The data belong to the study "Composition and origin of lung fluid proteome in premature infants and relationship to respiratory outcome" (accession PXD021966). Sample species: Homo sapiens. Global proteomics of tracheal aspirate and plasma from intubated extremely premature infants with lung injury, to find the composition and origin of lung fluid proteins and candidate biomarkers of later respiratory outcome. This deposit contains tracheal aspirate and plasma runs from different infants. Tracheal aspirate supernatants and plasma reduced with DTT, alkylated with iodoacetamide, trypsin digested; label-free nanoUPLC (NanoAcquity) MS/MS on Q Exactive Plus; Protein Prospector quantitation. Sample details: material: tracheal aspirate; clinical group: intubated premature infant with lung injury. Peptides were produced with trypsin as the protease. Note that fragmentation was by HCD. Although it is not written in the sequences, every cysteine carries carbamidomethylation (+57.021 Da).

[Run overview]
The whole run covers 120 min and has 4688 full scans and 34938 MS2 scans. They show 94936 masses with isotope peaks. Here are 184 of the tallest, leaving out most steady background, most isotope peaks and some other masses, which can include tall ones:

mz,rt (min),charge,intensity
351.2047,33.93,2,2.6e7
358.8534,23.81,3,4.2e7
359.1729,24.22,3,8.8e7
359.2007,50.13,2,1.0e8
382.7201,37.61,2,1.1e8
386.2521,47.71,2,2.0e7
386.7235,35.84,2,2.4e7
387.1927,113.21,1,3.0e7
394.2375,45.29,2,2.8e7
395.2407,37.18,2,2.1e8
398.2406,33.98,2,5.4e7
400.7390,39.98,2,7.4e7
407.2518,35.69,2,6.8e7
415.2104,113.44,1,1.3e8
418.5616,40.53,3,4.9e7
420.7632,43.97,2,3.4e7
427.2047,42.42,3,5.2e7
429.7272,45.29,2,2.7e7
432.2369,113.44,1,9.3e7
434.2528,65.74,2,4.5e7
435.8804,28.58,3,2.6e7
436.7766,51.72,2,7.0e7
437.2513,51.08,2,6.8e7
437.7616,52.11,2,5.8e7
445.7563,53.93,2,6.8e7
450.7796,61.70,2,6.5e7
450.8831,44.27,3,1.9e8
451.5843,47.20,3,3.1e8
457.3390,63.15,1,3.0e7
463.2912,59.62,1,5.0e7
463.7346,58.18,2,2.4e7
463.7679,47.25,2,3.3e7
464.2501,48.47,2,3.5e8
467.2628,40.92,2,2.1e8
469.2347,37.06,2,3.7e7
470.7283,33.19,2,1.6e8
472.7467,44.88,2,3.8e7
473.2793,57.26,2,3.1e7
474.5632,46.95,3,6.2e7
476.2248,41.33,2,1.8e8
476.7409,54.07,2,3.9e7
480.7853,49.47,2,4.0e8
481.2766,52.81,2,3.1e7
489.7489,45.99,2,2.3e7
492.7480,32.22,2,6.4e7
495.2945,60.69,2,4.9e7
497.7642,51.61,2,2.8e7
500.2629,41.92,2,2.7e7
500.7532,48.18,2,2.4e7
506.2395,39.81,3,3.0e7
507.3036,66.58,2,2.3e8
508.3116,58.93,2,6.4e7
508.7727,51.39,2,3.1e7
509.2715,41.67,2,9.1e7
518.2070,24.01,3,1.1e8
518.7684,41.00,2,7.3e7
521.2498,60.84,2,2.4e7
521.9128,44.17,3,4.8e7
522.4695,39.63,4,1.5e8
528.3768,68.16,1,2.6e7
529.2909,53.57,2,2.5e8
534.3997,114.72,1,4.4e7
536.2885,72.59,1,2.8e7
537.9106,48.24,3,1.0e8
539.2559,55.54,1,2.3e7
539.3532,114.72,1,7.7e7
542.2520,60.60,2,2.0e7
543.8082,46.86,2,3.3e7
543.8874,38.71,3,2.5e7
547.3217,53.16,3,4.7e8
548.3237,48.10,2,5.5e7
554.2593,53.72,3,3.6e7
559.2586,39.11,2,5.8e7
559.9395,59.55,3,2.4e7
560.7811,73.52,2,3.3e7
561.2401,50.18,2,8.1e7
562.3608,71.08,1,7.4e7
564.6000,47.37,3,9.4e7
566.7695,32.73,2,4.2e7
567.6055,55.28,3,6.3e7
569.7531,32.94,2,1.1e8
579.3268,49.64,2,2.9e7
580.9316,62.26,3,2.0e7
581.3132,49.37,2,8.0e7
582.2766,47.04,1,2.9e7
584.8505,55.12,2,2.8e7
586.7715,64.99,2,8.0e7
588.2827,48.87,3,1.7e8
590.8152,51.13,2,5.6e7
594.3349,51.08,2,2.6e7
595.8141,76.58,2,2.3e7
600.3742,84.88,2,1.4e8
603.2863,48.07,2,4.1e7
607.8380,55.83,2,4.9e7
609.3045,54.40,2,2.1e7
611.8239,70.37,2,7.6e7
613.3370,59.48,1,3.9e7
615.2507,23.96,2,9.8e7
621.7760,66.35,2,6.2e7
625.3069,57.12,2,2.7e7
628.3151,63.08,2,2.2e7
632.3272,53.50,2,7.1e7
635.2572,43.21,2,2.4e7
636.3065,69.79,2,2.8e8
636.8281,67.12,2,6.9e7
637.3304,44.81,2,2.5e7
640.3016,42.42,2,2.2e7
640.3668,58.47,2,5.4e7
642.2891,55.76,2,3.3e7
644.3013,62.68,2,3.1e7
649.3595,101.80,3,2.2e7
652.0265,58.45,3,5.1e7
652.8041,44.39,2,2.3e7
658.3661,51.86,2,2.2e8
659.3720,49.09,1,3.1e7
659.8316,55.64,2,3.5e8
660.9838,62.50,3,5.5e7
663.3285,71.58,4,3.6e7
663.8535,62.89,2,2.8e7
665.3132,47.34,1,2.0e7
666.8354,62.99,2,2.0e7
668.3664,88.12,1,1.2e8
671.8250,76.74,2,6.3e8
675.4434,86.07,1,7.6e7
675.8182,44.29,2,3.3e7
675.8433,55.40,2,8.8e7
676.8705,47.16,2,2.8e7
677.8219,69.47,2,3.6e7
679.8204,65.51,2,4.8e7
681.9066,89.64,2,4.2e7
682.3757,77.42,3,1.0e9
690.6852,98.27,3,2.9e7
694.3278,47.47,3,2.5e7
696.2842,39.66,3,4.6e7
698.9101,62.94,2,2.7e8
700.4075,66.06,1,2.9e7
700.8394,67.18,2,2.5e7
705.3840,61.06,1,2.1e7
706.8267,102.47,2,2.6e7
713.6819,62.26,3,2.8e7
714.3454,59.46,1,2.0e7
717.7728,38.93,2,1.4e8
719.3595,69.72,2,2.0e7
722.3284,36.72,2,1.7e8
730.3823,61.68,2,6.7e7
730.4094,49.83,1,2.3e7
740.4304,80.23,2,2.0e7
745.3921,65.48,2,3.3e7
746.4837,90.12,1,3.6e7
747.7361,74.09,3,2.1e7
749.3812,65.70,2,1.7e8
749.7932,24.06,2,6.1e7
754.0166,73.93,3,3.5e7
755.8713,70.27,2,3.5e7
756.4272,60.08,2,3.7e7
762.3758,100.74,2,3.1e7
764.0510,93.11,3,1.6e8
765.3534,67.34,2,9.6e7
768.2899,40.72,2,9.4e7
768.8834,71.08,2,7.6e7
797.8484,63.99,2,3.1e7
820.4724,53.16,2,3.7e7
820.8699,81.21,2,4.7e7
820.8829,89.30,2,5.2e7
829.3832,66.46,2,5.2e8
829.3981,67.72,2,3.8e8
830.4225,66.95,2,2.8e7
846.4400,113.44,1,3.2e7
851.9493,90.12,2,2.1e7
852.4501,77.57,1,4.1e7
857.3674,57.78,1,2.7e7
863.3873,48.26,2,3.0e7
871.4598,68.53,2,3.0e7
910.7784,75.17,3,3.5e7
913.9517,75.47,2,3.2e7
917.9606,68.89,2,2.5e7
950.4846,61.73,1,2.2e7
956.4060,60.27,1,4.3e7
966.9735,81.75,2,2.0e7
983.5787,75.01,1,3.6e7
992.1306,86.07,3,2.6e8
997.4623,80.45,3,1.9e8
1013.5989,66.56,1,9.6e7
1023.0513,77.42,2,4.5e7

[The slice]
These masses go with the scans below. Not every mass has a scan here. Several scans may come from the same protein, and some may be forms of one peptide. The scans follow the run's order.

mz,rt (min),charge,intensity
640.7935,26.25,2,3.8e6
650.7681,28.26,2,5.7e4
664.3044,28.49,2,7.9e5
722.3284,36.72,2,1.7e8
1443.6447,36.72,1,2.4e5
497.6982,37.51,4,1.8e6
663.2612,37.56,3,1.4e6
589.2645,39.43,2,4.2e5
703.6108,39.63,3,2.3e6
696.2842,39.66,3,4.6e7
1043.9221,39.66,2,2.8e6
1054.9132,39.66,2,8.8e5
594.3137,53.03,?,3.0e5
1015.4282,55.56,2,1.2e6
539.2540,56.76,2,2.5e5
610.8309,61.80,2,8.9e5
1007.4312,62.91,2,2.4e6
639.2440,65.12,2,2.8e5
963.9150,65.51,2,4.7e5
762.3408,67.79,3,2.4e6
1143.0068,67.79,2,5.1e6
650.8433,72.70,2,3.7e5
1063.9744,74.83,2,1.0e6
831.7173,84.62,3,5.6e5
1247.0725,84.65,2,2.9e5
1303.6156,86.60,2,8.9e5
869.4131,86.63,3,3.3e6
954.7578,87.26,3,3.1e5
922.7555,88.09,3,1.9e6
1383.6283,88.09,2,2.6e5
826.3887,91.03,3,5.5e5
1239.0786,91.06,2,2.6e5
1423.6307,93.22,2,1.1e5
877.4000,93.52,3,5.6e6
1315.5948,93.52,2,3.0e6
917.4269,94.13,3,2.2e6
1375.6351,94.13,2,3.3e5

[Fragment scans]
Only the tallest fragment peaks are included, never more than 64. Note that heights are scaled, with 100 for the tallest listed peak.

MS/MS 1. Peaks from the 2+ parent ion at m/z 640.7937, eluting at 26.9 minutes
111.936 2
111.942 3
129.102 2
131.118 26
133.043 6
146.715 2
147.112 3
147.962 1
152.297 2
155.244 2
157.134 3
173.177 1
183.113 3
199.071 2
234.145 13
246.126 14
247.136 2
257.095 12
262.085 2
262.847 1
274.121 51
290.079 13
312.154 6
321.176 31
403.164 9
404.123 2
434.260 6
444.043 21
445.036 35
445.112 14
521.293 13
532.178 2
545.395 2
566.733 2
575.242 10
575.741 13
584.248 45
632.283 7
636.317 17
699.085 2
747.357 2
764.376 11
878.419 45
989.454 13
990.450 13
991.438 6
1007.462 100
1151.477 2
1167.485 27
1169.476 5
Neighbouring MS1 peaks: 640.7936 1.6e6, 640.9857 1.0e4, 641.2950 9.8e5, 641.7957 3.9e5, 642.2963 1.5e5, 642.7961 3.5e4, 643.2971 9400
Fragment matches: 129.102 y1-H2O, 133.043 immonium C(cam), 147.112 y1, 234.145 y2, 246.126 a2, 262.085 int(CE-CO), 274.121 b2, 290.079 int(CE), 321.176 y3, 403.164 b3, 404.123 int(CEN), 434.260 y4, 521.293 y5, 532.178 int(CENQ), 575.242 y10-H2O^2+, 575.741 y10-NH3^2+, 584.248 y10^2+, 632.283 parent-NH3^2+, 636.317 y6, 747.357 y7-NH3, 764.376 y7, 878.419 y8, 989.454 y9-H2O, 990.450 y9-H2O isotope, 1007.462 y9, 1167.485 y10
Peptide: ICENQDSISSK
Certainty: 99%
Source protein: Albumin (ALB, P02768)

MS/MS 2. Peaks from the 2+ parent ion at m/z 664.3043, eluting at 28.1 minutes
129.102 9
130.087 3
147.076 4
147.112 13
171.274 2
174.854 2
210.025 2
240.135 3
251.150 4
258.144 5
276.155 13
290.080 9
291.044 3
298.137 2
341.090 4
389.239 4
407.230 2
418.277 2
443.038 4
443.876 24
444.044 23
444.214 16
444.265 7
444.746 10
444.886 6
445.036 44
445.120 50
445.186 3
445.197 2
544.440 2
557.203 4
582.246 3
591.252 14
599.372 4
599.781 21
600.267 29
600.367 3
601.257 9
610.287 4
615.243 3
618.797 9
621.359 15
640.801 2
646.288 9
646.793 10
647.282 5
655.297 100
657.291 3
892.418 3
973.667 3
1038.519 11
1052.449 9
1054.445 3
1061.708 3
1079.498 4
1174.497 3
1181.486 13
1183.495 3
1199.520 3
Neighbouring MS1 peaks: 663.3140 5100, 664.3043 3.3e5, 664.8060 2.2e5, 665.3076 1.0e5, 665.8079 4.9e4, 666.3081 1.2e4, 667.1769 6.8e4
Fragment matches: 129.102 y1-H2O, 130.087 y1-NH3, 147.112 y1, 258.144 y2-H2O, 276.155 y2, 290.080 b2, 389.239 y3, 582.246 b9-H2O^2+, 591.252 b9^2+, 599.372 y5, 599.781 y9^2+, 655.297 parent-H2O^2+, 1038.519 y8, 1052.449 b8, 1181.486 b9
Peptide: ECCEKPLLEK plus a sodium ion in place of a proton (+21.982 Da), site not determined
Certainty: 90%
Source protein: Albumin (ALB, P02768)

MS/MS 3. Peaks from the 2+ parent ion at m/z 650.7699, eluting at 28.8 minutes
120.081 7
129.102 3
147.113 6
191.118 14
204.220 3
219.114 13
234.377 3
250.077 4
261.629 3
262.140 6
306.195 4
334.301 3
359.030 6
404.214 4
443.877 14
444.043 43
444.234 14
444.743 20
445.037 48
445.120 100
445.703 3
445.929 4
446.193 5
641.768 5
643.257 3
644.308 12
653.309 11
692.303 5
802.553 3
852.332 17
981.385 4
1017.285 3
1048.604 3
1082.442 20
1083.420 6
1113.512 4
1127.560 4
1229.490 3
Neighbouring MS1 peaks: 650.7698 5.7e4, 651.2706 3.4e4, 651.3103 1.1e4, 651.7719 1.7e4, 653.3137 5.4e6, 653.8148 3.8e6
Fragment matches: 120.081 immonium F, 129.102 y1-H2O, 147.113 y1, 191.118 a2, 219.114 b2, 262.140 y2, 404.214 y4, 641.768 parent-H2O^2+, 692.303 y6, 852.332 y7, 981.385 y8, 1082.442 y9, 1229.490 y10
Peptide: AFTECCQAADK
Certainty: 99%
Source protein: Albumin (ALB, P02768)

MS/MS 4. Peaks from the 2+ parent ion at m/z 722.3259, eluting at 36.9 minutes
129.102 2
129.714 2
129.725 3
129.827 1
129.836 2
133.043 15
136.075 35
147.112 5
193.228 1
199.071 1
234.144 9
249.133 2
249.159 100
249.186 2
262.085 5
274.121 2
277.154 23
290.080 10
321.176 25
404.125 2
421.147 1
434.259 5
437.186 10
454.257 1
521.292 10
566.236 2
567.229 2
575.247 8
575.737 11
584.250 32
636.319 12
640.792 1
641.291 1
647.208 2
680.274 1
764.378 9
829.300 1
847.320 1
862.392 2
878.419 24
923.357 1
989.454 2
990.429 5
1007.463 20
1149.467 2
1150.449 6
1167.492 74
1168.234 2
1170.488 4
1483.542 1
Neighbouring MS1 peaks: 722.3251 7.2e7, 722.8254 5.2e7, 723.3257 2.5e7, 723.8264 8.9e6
Against scan 1, this peptide measures about 163.06 Da heavier. The peaks in common include scan 1's y4, y5, y6, y7, y8, y9, y10 and y10^2+. Moved by the same mass: scan 1's b2 to 437.186 (b3 here).
Fragment matches: 129.102 y1-H2O, 133.043 immonium C(cam), 136.075 immonium Y, 147.112 y1, 234.144 y2, 249.159 a2, 262.085 int(CE-CO), 274.121 int(IC), 277.154 b2, 290.080 int(CE), 321.176 y3, 404.125 int(CEN), 434.259 y4, 437.186 b3, 521.292 y5, 575.247 y10-H2O^2+, 575.737 y10-NH3^2+, 584.250 y10^2+, 636.319 y6, 640.792 y11^2+, 641.291 y11^2+ isotope, 680.274 b5, 764.378 y7, 878.419 y8, 923.357 b7, 989.454 y9-H2O, 990.429 y9-NH3, 1007.463 y9, 1167.492 y10
Peptide: YICENQDSISSK
Certainty: 99%
Source protein: Albumin (ALB, P02768)

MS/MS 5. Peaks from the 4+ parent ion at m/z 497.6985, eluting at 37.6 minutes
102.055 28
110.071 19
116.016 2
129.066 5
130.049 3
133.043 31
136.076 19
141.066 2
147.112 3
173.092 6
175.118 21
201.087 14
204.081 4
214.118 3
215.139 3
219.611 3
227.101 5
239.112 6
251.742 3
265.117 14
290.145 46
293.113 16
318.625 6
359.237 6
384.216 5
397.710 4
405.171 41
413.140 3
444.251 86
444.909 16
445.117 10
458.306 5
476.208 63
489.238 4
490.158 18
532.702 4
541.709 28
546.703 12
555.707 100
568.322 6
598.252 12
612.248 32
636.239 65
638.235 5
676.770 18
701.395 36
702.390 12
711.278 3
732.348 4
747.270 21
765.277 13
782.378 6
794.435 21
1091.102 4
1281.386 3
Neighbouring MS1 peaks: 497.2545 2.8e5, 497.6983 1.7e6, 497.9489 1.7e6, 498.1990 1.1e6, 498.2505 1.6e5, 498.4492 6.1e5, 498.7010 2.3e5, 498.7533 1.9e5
Fragment matches: 102.055 immonium E, 110.071 immonium H, 133.043 immonium C(cam), 175.118 y1, 239.112 b2, 290.145 y2, 318.625 y5^2+, 405.171 y3, 413.140 b6^2+, 476.208 y4, 490.158 b8-H2O^2+, 546.703 b9-H2O^2+, 555.707 b9^2+, 612.248 b10^2+, 636.239 y5, 676.770 b11^2+, 747.270 y6-H2O, 765.277 y6
Peptide: HTECCHGDLLECADDR
Certainty: 99%
Source protein: Albumin (ALB, P02768)

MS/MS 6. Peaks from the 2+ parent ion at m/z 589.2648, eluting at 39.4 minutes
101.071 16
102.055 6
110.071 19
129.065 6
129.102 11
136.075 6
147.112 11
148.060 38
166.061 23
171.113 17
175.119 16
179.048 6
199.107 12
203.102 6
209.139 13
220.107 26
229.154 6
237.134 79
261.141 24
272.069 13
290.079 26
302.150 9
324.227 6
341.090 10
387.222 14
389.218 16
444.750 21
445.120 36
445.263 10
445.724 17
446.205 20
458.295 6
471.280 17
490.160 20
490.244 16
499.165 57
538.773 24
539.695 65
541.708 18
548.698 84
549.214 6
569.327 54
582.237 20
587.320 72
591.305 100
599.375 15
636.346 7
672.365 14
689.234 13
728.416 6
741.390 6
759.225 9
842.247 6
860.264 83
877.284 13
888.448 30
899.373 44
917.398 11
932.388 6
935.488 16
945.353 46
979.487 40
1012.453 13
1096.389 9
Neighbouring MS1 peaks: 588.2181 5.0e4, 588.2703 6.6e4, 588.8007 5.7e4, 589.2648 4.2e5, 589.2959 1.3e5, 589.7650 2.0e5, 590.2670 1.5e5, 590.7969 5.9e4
Fragment matches: 102.055 a1, 148.060 y1, 261.141 y2, 272.069 b2-H2O, 290.079 b2, 471.280 y4, 599.375 y5, 689.234 b5-H2O, 728.416 y6, 888.448 y7, 899.373 b7-H2O, 1012.453 b8-H2O
Peptide: ECCEKPLLE
Certainty: 99%
Source protein: Albumin (ALB, P02768)

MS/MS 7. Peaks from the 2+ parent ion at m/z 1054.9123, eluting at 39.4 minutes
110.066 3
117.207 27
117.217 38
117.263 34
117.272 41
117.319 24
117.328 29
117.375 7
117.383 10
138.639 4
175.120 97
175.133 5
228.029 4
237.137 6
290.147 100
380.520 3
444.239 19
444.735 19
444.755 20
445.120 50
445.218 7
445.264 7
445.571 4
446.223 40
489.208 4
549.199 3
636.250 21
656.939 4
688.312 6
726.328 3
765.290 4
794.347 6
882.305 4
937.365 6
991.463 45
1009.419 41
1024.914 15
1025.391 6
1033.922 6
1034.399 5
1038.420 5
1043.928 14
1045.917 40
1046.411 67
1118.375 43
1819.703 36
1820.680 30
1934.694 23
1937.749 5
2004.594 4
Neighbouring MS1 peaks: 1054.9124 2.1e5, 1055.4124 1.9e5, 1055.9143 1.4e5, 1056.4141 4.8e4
Fragment matches: 175.120 y1, 237.137 b2, 290.147 y2, 489.208 b4, 636.250 y5, 765.290 y6, 991.463 y8, 1045.917 parent-H2O^2+, 1046.411 parent-NH3^2+, 1118.375 b9, 1819.703 b15, 1934.694 b16
Peptide: VHTECCHGDLLECADDR and a sodium ion in place of a proton (+21.982 Da), position not fixed by the fragments
Certainty: 40%
Other contenders: another sequence or form - 60%
Source protein: Albumin (ALB, P02768), if the peptide is right

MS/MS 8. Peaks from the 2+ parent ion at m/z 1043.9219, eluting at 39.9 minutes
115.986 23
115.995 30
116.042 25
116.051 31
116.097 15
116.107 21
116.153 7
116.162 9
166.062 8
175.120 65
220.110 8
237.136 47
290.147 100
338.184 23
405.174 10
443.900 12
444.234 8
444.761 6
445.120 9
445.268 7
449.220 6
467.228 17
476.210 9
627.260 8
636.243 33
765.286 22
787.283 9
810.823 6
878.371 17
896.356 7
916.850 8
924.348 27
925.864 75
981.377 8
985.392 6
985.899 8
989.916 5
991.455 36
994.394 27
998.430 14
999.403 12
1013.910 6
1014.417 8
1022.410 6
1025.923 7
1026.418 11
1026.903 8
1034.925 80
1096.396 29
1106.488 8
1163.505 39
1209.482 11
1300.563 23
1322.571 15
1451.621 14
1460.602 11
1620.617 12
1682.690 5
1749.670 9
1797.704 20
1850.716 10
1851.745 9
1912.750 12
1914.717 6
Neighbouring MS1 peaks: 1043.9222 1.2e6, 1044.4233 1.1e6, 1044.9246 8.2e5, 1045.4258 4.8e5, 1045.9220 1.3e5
Relative to scan 5, this peptide measures about 99.06 Da heavier. Recurring here: scan 5's y1, y2, y3, y4, y5 and y6. Shifted by that mass: that scan's b2 to 338.184 (b3 here).
Fragment matches: 175.120 y1, 237.136 b2, 290.147 y2, 338.184 b3, 405.174 y3, 449.220 b4-H2O, 467.228 b4, 476.210 y4, 627.260 b5, 636.243 y5, 765.286 y6, 787.283 b6, 810.823 y13^2+, 878.371 y7, 896.356 a7, 916.850 y15-H2O^2+, 924.348 b7, 925.864 y15^2+, 981.377 b8, 985.392 y16-H2O^2+, 985.899 y16-H2O^2+ isotope, 991.455 y8, 994.394 y16^2+, 1034.925 parent-H2O^2+, 1096.396 b9, 1106.488 y9, 1163.505 y10, 1209.482 b10, 1300.563 y11, 1322.571 b11, 1451.621 b12, 1460.602 y12, 1620.617 y13, 1682.690 b14, 1749.670 y14, 1797.704 b15, 1850.716 y15, 1912.750 b16
Peptide: VHTECCHGDLLECADDR
Certainty: 99%
Source protein: Albumin (ALB, P02768)

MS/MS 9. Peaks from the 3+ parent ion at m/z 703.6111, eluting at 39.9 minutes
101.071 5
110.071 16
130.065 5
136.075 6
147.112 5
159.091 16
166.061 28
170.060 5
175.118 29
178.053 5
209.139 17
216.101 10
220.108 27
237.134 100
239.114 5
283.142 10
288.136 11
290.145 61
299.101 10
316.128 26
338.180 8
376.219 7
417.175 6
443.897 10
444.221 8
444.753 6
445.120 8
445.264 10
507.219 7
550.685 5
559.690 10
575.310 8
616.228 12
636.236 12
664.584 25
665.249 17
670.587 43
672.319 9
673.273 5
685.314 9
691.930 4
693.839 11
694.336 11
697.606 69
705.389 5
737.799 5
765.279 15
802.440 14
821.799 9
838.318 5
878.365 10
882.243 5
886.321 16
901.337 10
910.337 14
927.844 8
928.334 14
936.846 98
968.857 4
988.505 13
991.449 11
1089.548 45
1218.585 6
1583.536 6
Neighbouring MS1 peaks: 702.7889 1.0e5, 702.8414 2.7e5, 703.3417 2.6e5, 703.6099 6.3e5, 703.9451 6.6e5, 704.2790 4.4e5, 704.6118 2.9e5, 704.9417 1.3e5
Relative to scan 8, the neutral mass is about 21.98 Da heavier. Recurring here: scan 8's b2, b3, y1, y2, y5, y6, y7 and y8. Moved by the same mass, divided by the ion's charge: that scan's y13^2+ to 821.799, y15^2+ to 936.846.
Fragment matches: 110.071 immonium H, 175.118 y1, 209.139 a2, 237.134 b2, 239.114 int(HT), 290.145 y2, 338.180 b3, 550.685 b9-H2O^2+, 559.690 b9^2+, 616.228 b10^2+, 636.236 y5, 670.587 y16^3+, 697.606 parent-H2O^3+, 765.279 y6, 821.799 y13^2+, 878.365 y7, 886.321 y14^2+, 901.337 b15-H2O^2+, 910.337 b15^2+, 927.844 y15-H2O^2+, 928.334 y15-NH3^2+, 936.846 y15^2+, 991.449 y8
Peptide: VHTECCHGDLLECADDR + a sodium ion in place of a proton (+21.982 Da) (site open)
Certainty: 90%
Source protein: Albumin (ALB, P02768)

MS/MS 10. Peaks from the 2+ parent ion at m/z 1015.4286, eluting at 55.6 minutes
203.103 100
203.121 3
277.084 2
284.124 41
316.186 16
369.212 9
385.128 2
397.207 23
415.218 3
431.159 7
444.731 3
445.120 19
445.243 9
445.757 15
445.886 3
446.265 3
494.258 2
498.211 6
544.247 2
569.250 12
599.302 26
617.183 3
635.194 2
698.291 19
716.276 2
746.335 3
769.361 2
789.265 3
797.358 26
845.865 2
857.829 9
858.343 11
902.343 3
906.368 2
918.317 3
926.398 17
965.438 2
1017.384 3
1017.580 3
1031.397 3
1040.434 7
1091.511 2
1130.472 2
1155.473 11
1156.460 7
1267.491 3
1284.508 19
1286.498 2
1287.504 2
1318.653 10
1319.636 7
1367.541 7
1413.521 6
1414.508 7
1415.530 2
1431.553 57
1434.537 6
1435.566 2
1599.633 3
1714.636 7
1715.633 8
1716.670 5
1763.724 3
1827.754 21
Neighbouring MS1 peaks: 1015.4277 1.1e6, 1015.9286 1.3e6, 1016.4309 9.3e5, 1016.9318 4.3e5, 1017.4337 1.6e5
Fragment matches: 203.103 y2, 277.084 int(EM(ox)), 284.124 int(PAD), 316.186 y3, 385.128 b3, 397.207 int(PADL), 431.159 int(M(ox)PAD), 494.258 int(PADLP), 498.211 b4, 569.250 b5, 599.302 y6, 698.291 b6, 716.276 b12^2+, 746.335 y7, 769.361 a7, 797.358 b7, 857.829 b15^2+, 926.398 b8, 1040.434 b9, 1155.473 b10, 1267.491 b11-NH3, 1284.508 b11, 1367.541 b12-CH4SO, 1413.521 b12-H2O, 1414.508 b12-NH3, 1431.553 b12, 1599.633 b14, 1714.636 b15, 1715.633 b15 isotope, 1827.754 b16
Peptide: SHCIAEVENDEM(ox)PADLPS
Certainty: 99%
Source protein: Albumin (ALB, P02768)

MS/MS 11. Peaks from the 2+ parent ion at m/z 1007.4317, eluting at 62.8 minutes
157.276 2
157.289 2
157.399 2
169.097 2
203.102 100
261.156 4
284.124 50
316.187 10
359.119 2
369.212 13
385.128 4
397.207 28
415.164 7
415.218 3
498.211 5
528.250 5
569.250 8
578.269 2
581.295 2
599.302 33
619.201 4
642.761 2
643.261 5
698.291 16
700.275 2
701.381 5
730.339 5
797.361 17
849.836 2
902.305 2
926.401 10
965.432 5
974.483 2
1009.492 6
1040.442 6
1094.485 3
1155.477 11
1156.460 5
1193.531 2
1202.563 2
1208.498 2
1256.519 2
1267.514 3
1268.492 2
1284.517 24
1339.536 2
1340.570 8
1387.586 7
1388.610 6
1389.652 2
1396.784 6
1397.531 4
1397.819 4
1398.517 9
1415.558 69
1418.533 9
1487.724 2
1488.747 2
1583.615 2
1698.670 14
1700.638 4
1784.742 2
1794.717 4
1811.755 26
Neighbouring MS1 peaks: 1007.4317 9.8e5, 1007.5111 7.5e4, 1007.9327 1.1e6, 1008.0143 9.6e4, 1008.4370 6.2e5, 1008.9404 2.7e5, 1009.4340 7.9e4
Relative to scan 10, the neutral mass is about 15.99 Da lighter. The peaks in common include that scan's b7, b8, b9, b10, b11, y2, y3 and y6. Moved by the same mass, divided by the ion's charge: scan 10's b12 to 1415.558, b15 to 1698.670, b15^2+ to 849.836, b16 to 1811.755, y7 to 730.339.
Fragment matches: 169.097 int(PA), 203.102 y2, 284.124 int(PAD), 316.187 y3, 359.119 int(END), 385.128 b3, 397.207 int(PADL), 415.164 int(MPAD), 498.211 b4, 569.250 b5, 581.295 y6-H2O, 599.302 y6, 642.761 b11^2+, 698.291 b6, 730.339 y7, 797.361 b7, 849.836 b15^2+, 926.401 b8, 1040.442 b9, 1155.477 b10, 1256.519 a11, 1284.517 b11, 1397.531 b12-H2O, 1398.517 b12-NH3, 1415.558 b12, 1698.670 b15, 1794.717 b16-NH3, 1811.755 b16
Peptide: SHCIAEVENDEMPADLPS
Certainty: 99%
Source protein: Albumin (ALB, P02768)

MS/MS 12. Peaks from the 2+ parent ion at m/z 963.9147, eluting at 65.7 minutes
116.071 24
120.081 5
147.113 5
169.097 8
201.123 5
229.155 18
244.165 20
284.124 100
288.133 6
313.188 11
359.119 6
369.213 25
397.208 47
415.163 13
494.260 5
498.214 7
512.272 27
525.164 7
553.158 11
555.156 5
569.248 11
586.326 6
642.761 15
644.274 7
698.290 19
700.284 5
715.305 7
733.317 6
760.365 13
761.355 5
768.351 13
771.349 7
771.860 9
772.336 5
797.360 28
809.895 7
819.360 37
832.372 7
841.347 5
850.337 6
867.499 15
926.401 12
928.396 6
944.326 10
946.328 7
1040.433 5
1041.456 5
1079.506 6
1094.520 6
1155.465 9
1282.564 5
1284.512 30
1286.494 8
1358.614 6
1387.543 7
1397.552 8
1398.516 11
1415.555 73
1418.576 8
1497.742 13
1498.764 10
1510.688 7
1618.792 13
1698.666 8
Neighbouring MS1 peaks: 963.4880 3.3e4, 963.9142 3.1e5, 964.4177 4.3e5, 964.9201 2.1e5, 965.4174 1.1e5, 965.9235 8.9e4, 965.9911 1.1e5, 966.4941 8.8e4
Against scan 11, the neutral mass is about 87.03 Da lighter. The peaks in common include that scan's b6, b7, b8, b10, b11, b11^2+, b12 and b15. Moved by the same mass: scan 11's y2 to 116.071 (y1 here), y3 to 229.155 (y2 here), y6 to 512.272 (y5 here).
Fragment matches: 116.071 y1, 169.097 int(PA), 229.155 y2, 284.124 int(PAD), 359.119 int(END), 397.208 y4-H2O, 415.163 int(MPAD), 494.260 y5-H2O, 498.214 b4, 512.272 y5, 569.248 b5, 642.761 b11^2+, 698.290 b6, 797.360 b7, 926.401 b8, 1155.465 b10, 1284.512 b11, 1397.552 b12-H2O, 1398.516 b12-NH3, 1415.555 b12, 1698.666 b15
Peptide: SHCIAEVENDEMPADLP
Certainty: 99%
Source protein: Albumin (ALB, P02768)

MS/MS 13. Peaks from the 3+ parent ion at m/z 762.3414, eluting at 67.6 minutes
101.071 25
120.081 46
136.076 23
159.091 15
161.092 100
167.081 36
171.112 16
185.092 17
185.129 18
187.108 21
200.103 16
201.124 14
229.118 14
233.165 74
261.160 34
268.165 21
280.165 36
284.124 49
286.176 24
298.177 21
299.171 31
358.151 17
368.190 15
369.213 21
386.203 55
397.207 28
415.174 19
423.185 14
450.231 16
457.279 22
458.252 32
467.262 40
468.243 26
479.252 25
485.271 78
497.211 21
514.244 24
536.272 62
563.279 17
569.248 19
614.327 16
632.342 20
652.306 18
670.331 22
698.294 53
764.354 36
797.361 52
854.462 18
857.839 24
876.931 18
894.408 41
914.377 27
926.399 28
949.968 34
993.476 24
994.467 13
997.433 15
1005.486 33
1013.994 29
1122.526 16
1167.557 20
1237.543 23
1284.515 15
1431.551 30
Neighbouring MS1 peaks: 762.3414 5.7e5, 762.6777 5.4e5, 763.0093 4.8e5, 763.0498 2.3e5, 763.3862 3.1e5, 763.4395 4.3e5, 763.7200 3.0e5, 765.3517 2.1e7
Against scan 10, the neutral mass is about 255.16 Da heavier. Recurring here: that scan's b5, b6, b7, b8, b11, b12 and b15^2+. Shifted by that mass: scan 10's y6 to 854.462 (y9 here).
Fragment matches: 161.092 y2, 280.165 int(LPS-H2O), 284.124 int(PAD), 298.177 int(LPS), 369.213 int(PSLA), 397.207 int(PADL), 569.248 b5, 698.294 b6, 797.361 b7, 854.462 y9, 857.839 b15^2+, 914.377 b16^2+, 926.399 b8, 1284.515 b11, 1431.551 b12
Peptide: SHCIAEVENDEM(ox)PADLPSLAA
Certainty: 90%
Source protein: Albumin (ALB, P02768)

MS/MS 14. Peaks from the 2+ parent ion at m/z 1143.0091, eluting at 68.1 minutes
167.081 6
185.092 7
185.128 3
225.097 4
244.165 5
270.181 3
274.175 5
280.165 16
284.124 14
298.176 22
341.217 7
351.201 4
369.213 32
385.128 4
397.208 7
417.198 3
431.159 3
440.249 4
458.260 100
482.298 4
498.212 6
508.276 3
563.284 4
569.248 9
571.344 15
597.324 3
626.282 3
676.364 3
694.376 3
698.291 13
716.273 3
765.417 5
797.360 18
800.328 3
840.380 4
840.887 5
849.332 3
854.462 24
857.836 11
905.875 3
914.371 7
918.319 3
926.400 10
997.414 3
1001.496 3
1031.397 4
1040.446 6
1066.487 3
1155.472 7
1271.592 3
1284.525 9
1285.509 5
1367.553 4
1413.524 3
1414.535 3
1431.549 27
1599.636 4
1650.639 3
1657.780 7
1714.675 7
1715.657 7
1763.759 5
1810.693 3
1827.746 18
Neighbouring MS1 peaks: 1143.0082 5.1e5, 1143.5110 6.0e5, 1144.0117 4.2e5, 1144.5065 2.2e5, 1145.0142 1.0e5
The same neutral mass as scan 13, at another charge and at about the same time. Recurring here: scan 13's b5, b6, b7, b8, b12, b15^2+, b16^2+ and y9.
Fragment matches: 167.081 int(PS-H2O), 185.092 int(PS), 185.128 int(IA), 225.097 b2, 274.175 y3, 280.165 int(LPS-H2O), 284.124 int(PAD), 298.176 int(LPS), 369.213 int(PSLA), 385.128 b3, 397.208 int(PADL), 431.159 int(M(ox)PAD), 440.249 y5-H2O, 458.260 y5, 498.212 b4, 569.248 b5, 571.344 y6, 698.291 b6, 716.273 b12^2+, 797.360 b7, 800.328 b14^2+, 854.462 y9, 857.836 b15^2+, 914.371 b16^2+, 926.400 b8, 997.414 b18-H2O^2+, 1001.496 y10, 1040.446 b9, 1155.472 b10, 1367.553 b12-CH4SO, 1431.549 b12, 1599.636 b14, 1714.675 b15, 1763.759 b16-CH4SO, 1827.746 b16
Peptide: SHCIAEVENDEM(ox)PADLPSLAA
Certainty: 99%
Source protein: Albumin (ALB, P02768)

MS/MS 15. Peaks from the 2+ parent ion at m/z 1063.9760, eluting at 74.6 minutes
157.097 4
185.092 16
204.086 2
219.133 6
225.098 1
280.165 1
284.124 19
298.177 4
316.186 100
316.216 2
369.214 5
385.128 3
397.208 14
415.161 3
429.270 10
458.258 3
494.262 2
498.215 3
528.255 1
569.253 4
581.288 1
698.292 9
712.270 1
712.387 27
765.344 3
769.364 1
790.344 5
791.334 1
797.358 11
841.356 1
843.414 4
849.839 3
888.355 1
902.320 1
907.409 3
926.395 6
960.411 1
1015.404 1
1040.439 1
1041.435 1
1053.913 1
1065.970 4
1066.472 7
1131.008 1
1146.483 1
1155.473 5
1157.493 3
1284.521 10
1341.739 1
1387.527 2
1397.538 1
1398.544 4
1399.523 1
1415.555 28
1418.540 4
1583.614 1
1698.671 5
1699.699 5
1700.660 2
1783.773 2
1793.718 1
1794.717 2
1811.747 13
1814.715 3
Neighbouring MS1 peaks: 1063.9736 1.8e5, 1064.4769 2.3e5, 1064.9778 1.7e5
Compared with scan 11, this peptide measures about 113.09 Da heavier. Shared peaks include scan 11's b8, b9, b10, b11, b12, b15, b15^2+ and b16. Shifted by that mass: scan 11's y2 to 316.186 (y3 here), y3 to 429.270 (y4 here), y6 to 712.387 (y7 here).
Fragment matches: 157.097 int(PS-CO), 185.092 int(PS), 219.133 y2, 225.098 b2, 284.124 int(PAD), 298.177 y3-H2O, 316.186 y3, 385.128 b3, 397.208 int(PADL), 415.161 int(MPAD), 429.270 y4, 494.262 int(PADLP), 498.215 b4, 569.253 b5, 581.288 int(PADLPS), 698.292 b6, 712.387 y7, 769.364 a7, 797.358 b7, 849.839 b15^2+, 926.395 b8, 1040.439 b9, 1041.435 b9 isotope, 1155.473 b10, 1284.521 b11, 1397.538 b12-H2O, 1415.555 b12, 1698.671 b15, 1794.717 b16-NH3, 1811.747 b16
Peptide: SHCIAEVENDEMPADLPSL
Certainty: 99%
Source protein: Albumin (ALB, P02768)

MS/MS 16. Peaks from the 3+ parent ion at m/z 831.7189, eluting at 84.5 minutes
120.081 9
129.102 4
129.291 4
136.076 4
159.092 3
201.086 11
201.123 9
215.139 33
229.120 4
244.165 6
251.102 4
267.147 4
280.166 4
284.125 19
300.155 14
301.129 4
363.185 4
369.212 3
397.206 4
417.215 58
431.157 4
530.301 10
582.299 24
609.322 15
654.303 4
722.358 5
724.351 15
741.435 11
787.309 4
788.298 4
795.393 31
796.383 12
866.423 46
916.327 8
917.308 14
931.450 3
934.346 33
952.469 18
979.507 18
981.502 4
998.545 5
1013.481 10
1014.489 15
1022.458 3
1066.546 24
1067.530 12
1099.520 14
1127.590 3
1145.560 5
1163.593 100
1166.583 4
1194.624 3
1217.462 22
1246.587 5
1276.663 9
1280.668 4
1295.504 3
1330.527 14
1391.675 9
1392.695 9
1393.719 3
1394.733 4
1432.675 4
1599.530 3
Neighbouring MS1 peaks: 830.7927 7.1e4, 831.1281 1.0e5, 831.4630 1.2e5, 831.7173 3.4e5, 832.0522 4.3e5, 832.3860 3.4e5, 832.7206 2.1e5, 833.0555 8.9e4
Fragment matches: 120.081 immonium F, 129.102 y1-H2O, 201.086 b2, 201.123 int(SL), 229.120 int(EV), 284.125 int(PAD), 300.155 b3, 363.185 y3, 369.212 int(PSLA), 397.206 int(PADL), 431.157 int(M(ox)PAD), 582.299 y11^2+, 609.322 y5, 724.351 y6, 787.309 b7, 795.393 y7, 866.423 y8, 916.327 b8-H2O, 934.346 b8, 979.507 y9, 1066.546 y10, 1163.593 y11, 1217.462 b11, 1276.663 y12
Peptide: AEVENDEM(ox)PADLPSLAADFVESK
Certainty: 99%
Source protein: Albumin (ALB, P02768)

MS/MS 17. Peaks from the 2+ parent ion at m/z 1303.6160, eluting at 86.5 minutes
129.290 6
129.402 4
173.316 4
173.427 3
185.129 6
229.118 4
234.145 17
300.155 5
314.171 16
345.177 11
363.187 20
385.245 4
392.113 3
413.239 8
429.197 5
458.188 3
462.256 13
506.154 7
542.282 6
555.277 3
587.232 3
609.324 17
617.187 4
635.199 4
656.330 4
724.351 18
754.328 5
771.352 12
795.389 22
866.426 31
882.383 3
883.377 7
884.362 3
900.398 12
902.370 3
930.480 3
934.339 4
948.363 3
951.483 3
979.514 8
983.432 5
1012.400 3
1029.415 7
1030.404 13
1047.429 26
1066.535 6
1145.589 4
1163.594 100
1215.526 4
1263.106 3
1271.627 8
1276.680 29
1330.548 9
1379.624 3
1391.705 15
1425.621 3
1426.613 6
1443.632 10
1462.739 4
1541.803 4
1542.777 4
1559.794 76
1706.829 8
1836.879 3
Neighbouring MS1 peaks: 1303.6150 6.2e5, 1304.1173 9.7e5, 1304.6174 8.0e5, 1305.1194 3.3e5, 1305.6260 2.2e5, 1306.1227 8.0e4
Relative to scan 16, this peptide measures about 113.08 Da heavier. Shared peaks include that scan's y5, y6, y7, y8, y9, y10, y11 and y12. Moved by the same mass: that scan's b2 to 314.171 (b3 here), b3 to 413.239 (b4 here), b7 to 900.398 (b8 here), b8 to 1047.429 (b9 here), b11 to 1330.548 (b12 here).
Fragment matches: 185.129 b2, 229.118 int(EV), 234.145 y2, 300.155 int(AEV), 314.171 b3, 345.177 y3-H2O, 363.187 y3, 385.245 a4, 392.113 int(DEM(ox)), 413.239 b4, 429.197 int(AEVE), 458.188 int(VEND), 462.256 y4, 506.154 int(NDEM(ox)), 542.282 b5, 555.277 int(PSLAAD), 609.324 y5, 656.330 b6, 724.351 y6, 754.328 b7-NH3, 771.352 b7, 795.389 y7, 866.426 y8, 882.383 b8-H2O, 900.398 b8, 979.514 y9, 983.432 b9-CH4SO, 1029.415 b9-H2O, 1030.404 b9-NH3, 1047.429 b9, 1066.535 y10, 1145.589 y11-H2O, 1163.594 y11, 1215.526 b11, 1276.680 y12, 1330.548 b12, 1379.624 b13-CH4SO, 1391.705 y13, 1425.621 b13-H2O, 1426.613 b13-NH3, 1443.632 b13, 1462.739 y14, 1542.777 y15-NH3, 1559.794 y15, 1706.829 y16
Peptide: IAEVENDEM(ox)PADLPSLAADFVESK
Certainty: 99%
Source protein: Albumin (ALB, P02768)

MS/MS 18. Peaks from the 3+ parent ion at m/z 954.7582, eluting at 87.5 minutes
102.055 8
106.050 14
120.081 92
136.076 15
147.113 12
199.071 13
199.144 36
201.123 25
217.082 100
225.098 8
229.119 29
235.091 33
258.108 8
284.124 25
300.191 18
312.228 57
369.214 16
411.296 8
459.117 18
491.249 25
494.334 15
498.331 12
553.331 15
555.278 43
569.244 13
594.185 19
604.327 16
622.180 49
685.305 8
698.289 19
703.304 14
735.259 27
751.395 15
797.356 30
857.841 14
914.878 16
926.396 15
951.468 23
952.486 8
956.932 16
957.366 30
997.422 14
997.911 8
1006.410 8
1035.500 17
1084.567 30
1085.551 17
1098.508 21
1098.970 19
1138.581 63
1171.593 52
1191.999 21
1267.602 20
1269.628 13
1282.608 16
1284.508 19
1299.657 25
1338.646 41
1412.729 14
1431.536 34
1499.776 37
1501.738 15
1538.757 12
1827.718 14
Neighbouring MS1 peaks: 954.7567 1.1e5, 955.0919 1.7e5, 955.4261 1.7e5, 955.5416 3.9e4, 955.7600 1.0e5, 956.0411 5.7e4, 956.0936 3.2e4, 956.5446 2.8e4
Relative to scan 14, this peptide measures about 577.25 Da heavier. Recurring here: that scan's b2, b5, b6, b7, b8, b12, b15^2+ and b16. Shifted by that mass: that scan's y5 to 1035.500 (y10 here).
Fragment matches: 102.055 immonium E, 106.050 y1, 120.081 immonium F, 217.082 y2-H2O, 225.098 b2, 235.091 y2, 258.108 int(AAD), 284.124 int(PAD), 555.278 int(PSLAAD), 569.244 b5, 698.289 b6, 797.356 b7, 857.841 b15^2+, 926.396 b8, 997.422 b18-H2O^2+, 997.911 b18-NH3^2+, 1006.410 b18^2+, 1035.500 y10, 1284.508 b11, 1431.536 b12, 1827.718 b16
Peptide: SHCIAEVENDEM(ox)PADLPSLAADFVES
Certainty: 90%
Source protein: Albumin (ALB, P02768)

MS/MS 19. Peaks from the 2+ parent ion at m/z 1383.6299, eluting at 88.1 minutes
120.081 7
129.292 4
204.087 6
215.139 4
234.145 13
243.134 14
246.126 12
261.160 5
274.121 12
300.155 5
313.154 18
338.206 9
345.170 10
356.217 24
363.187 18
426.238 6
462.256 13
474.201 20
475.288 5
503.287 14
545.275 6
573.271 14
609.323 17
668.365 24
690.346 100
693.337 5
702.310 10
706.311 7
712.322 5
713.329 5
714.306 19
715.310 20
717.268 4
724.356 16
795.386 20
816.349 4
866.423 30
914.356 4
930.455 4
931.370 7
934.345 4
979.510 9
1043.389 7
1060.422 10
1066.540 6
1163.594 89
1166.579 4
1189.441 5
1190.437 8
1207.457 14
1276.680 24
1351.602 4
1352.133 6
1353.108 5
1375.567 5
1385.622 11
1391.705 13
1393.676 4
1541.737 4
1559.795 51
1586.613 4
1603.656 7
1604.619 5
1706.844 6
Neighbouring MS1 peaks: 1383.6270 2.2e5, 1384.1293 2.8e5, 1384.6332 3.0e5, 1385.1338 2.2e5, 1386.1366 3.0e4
Compared with scan 17, the neutral mass is about 160.03 Da heavier. Recurring here: scan 17's y8, y9, y10, y11, y12, y13, y15 and y16. Shifted by that mass: scan 17's b3 to 474.201 (b4 here), b4 to 573.271 (b5 here), b5 to 702.310 (b6 here), b6 to 816.349 (b7 here), b8 to 1060.422 (b9 here).
Fragment matches: 120.081 immonium F, 234.145 y2, 246.126 a2, 274.121 b2, 300.155 int(AEV), 363.187 y3, 462.256 y4, 474.201 b4, 545.275 a5, 573.271 b5, 609.323 y5, 702.310 b6, 724.356 y6, 795.386 y7, 816.349 b7, 866.423 y8, 914.356 b8-NH3, 979.510 y9, 1043.389 b9-NH3, 1060.422 b9, 1066.540 y10, 1163.594 y11, 1189.441 b10-H2O, 1190.437 b10-NH3, 1207.457 b10, 1276.680 y12, 1391.705 y13, 1559.795 y15, 1603.656 b14, 1706.844 y16
Peptide: CIAEVENDEM(ox)PADLPSLAADFVESK
Certainty: 99%
Source protein: Albumin (ALB, P02768)

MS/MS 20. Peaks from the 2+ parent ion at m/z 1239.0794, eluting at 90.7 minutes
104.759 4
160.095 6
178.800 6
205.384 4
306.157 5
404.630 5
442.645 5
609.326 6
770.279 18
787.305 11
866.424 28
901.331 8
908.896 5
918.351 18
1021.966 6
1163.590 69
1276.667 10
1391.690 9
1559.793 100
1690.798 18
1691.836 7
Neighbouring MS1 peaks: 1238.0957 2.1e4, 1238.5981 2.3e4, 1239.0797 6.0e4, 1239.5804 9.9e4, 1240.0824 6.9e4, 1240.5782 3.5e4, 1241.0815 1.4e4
Against scan 16, this peptide measures about 15.99 Da lighter. Recurring here: scan 16's b7, y5, y8, y11 and y12. Moved by the same mass: scan 16's b8 to 918.351.
Fragment matches: 609.326 y5, 770.279 b7-NH3, 787.305 b7, 866.424 y8, 901.331 b8-NH3, 918.351 b8, 1163.590 y11, 1276.667 y12, 1391.690 y13, 1559.793 y15
Peptide: AEVENDEMPADLPSLAADFVESK
Certainty: 90%
Source protein: Albumin (ALB, P02768)

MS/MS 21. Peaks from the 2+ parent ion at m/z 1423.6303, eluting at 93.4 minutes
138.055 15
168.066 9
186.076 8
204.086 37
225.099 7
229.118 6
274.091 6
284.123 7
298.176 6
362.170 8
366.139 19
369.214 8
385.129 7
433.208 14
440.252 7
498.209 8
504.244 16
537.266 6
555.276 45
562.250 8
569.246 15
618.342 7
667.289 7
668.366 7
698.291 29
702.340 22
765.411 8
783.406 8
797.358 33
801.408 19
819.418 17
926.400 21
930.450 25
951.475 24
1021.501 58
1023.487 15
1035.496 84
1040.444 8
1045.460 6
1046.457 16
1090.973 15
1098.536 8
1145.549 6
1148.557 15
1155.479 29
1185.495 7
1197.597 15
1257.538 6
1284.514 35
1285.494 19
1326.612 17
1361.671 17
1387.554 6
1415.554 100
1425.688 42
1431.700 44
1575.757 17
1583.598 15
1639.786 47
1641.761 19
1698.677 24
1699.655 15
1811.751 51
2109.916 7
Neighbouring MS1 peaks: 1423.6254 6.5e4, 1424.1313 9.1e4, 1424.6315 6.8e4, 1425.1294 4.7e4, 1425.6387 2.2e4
Compared with scan 18, this peptide measures about 16.01 Da lighter. The peaks in common include that scan's b2, b5, b6, b7, b8, b11 and y10. Moved by the same mass: that scan's b12 to 1415.554.
Fragment matches: 225.099 b2, 229.118 int(EV), 284.123 int(PAD), 298.176 int(LPS), 362.170 int(DFV), 369.214 int(PSLA), 385.129 b3, 433.208 int(ADFV), 440.252 int(PSLAA), 498.209 b4, 555.276 int(PSLAAD), 569.246 b5, 667.289 y6, 698.291 b6, 797.358 b7, 926.400 b8, 1035.496 y10, 1040.444 b9, 1046.457 b19-NH3^2+, 1155.479 b10, 1284.514 b11, 1387.554 a12, 1415.554 b12, 1431.700 y14, 1698.677 b15, 1811.751 b16
Peptide: SHCIAEVENDEMPADLPSLAADFVES
Certainty: 99%
Source protein: Albumin (ALB, P02768)

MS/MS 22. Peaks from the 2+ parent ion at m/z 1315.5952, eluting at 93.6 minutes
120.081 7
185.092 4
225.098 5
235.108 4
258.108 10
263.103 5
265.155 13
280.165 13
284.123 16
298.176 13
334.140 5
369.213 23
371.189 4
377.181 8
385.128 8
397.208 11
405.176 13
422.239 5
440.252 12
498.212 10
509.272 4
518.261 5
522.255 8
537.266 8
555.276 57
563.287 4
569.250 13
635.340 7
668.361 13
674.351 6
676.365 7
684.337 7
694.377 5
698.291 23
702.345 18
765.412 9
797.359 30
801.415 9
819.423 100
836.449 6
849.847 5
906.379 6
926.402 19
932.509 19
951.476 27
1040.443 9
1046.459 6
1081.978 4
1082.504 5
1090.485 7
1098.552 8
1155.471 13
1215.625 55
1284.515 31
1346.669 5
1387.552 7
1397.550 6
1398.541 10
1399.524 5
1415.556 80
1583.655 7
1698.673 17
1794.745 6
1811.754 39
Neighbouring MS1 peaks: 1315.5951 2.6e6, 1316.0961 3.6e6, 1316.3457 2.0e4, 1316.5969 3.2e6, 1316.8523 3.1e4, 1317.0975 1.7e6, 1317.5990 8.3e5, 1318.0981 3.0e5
Relative to scan 21, this peptide measures about 216.07 Da lighter. Shared peaks include scan 21's b7, b8, b9, b10, b11, b12, b15 and b16. Moved by the same mass: that scan's y10 to 819.423 (y8 here), y14 to 1215.625 (y12 here).
Fragment matches: 120.081 immonium F, 185.092 int(PS), 225.098 b2, 235.108 int(DF-CO), 258.108 int(AAD), 263.103 int(DF), 265.155 y2, 280.165 int(LPS-H2O), 284.123 int(PAD), 298.176 int(LPS), 334.140 int(ADF), 369.213 int(PSLA), 371.189 int(LAAD), 385.128 b3, 397.208 int(PADL), 405.176 int(AADF), 440.252 int(PSLAA), 498.212 b4, 522.255 y5, 555.276 int(PSLAAD), 569.250 b5, 635.340 y6, 698.291 b6, 797.359 b7, 801.415 y8-H2O, 819.423 y8, 849.847 b15^2+, 906.379 b16^2+, 926.402 b8, 932.509 y9, 1040.443 b9, 1046.459 b19-NH3^2+, 1081.978 b20-NH3^2+, 1090.485 b20^2+, 1155.471 b10, 1215.625 y12, 1284.515 b11, 1346.669 y13, 1387.552 a12, 1397.550 b12-H2O, 1398.541 b12-NH3, 1415.556 b12, 1583.655 b14, 1698.673 b15, 1794.745 b16-NH3, 1811.754 b16
Peptide: SHCIAEVENDEMPADLPSLAADFV
Certainty: 99%
Source protein: Albumin (ALB, P02768)

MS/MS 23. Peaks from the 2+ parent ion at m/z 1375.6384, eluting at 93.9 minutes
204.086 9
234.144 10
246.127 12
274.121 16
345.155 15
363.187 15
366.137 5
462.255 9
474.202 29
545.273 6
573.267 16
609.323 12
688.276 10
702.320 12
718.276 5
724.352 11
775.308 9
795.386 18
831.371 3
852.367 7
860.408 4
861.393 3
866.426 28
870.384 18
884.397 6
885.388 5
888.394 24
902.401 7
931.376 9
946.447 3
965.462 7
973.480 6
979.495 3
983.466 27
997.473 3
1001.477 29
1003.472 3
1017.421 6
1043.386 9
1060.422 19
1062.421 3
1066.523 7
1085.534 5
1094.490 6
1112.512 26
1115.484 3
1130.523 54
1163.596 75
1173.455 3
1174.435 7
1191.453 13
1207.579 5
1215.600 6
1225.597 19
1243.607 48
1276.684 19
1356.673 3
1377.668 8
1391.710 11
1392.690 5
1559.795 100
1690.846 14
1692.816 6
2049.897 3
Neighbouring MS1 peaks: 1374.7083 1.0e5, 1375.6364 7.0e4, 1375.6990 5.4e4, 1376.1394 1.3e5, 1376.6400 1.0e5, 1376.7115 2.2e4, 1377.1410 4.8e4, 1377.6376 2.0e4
Compared with scan 19, the neutral mass is about 15.98 Da lighter. Shared peaks include that scan's y7, y8, y9, y10, y11, y12, y13 and y15. Moved by the same mass: scan 19's b10 to 1191.453, y16 to 1690.846.
Fragment matches: 234.144 y2, 246.127 a2, 274.121 b2, 345.155 b3, 363.187 y3, 462.255 y4, 474.202 b4, 545.273 a5, 573.267 b5, 609.323 y5, 702.320 b6, 724.352 y6, 795.386 y7, 866.426 y8, 931.376 b8, 979.495 y9, 1043.386 b9-NH3, 1060.422 b9, 1066.523 y10, 1130.523 y21-NH3^2+, 1163.596 y11, 1173.455 b10-H2O, 1174.435 b10-NH3, 1191.453 b10, 1276.684 y12, 1391.710 y13, 1559.795 y15, 1690.846 y16
Peptide: CIAEVENDEMPADLPSLAADFVESK
Certainty: 99%
Source protein: Albumin (ALB, P02768)

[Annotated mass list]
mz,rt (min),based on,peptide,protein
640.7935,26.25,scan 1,ICENQDSISSK,ALB
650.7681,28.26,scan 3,AFTECCQAADK,ALB
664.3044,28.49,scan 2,"ECCEKPLLEK plus a sodium ion in place of a proton (+21.982 Da), site not determined",ALB
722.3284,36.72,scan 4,YICENQDSISSK,ALB
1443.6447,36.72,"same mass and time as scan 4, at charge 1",YICENQDSISSK,ALB
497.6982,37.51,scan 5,HTECCHGDLLECADDR,ALB
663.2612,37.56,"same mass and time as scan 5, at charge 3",HTECCHGDLLECADDR,ALB
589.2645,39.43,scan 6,ECCEKPLLE,ALB
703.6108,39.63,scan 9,"VHTECCHGDLLECADDR, carrying a sodium ion in place of a proton (+21.982 Da) at an undetermined site",ALB
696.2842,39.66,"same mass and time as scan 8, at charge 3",VHTECCHGDLLECADDR,ALB
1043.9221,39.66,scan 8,VHTECCHGDLLECADDR,ALB
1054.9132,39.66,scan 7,VHTECCHGDLLECADDR with a sodium ion in place of a proton (+21.982 Da) (unlocalised) (only a guess),"ALB, if the peptide is right"
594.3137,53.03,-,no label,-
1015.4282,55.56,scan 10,SHCIAEVENDEM(ox)PADLPS,ALB
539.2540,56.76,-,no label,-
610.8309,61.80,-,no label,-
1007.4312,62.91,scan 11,SHCIAEVENDEMPADLPS,ALB
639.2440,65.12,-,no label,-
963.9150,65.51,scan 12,SHCIAEVENDEMPADLP,ALB
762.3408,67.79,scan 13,SHCIAEVENDEM(ox)PADLPSLAA,ALB
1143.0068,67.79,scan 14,SHCIAEVENDEM(ox)PADLPSLAA,ALB
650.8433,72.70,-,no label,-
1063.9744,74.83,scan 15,SHCIAEVENDEMPADLPSL,ALB
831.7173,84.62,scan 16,AEVENDEM(ox)PADLPSLAADFVESK,ALB
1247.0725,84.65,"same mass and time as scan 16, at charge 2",AEVENDEM(ox)PADLPSLAADFVESK,ALB
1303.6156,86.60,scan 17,IAEVENDEM(ox)PADLPSLAADFVESK,ALB
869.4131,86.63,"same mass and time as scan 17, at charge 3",IAEVENDEM(ox)PADLPSLAADFVESK,ALB
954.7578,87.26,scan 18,SHCIAEVENDEM(ox)PADLPSLAADFVES,ALB
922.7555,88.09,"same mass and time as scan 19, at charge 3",CIAEVENDEM(ox)PADLPSLAADFVESK,ALB
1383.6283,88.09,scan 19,CIAEVENDEM(ox)PADLPSLAADFVESK,ALB
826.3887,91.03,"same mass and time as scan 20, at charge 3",AEVENDEMPADLPSLAADFVESK,ALB
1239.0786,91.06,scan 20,AEVENDEMPADLPSLAADFVESK,ALB
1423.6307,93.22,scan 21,SHCIAEVENDEMPADLPSLAADFVES,ALB
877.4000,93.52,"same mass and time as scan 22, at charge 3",SHCIAEVENDEMPADLPSLAADFV,ALB
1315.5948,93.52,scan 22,SHCIAEVENDEMPADLPSLAADFV,ALB
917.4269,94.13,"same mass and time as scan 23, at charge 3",CIAEVENDEMPADLPSLAADFVESK,ALB
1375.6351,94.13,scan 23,CIAEVENDEMPADLPSLAADFVESK,ALB

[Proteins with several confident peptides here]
- Scans 1, 2, 3, 4, 5, 6, 8, 9, 10, 11, 12, 13, 14, 15, 16, 17, 18, 19, 20, 21, 22 and 23: 16 peptides of Albumin (ALB, P02768). These scans cover residues 188-198, 265-281, 287-298 and 301-337 of its 609 residues. Scan 7 may belong here too.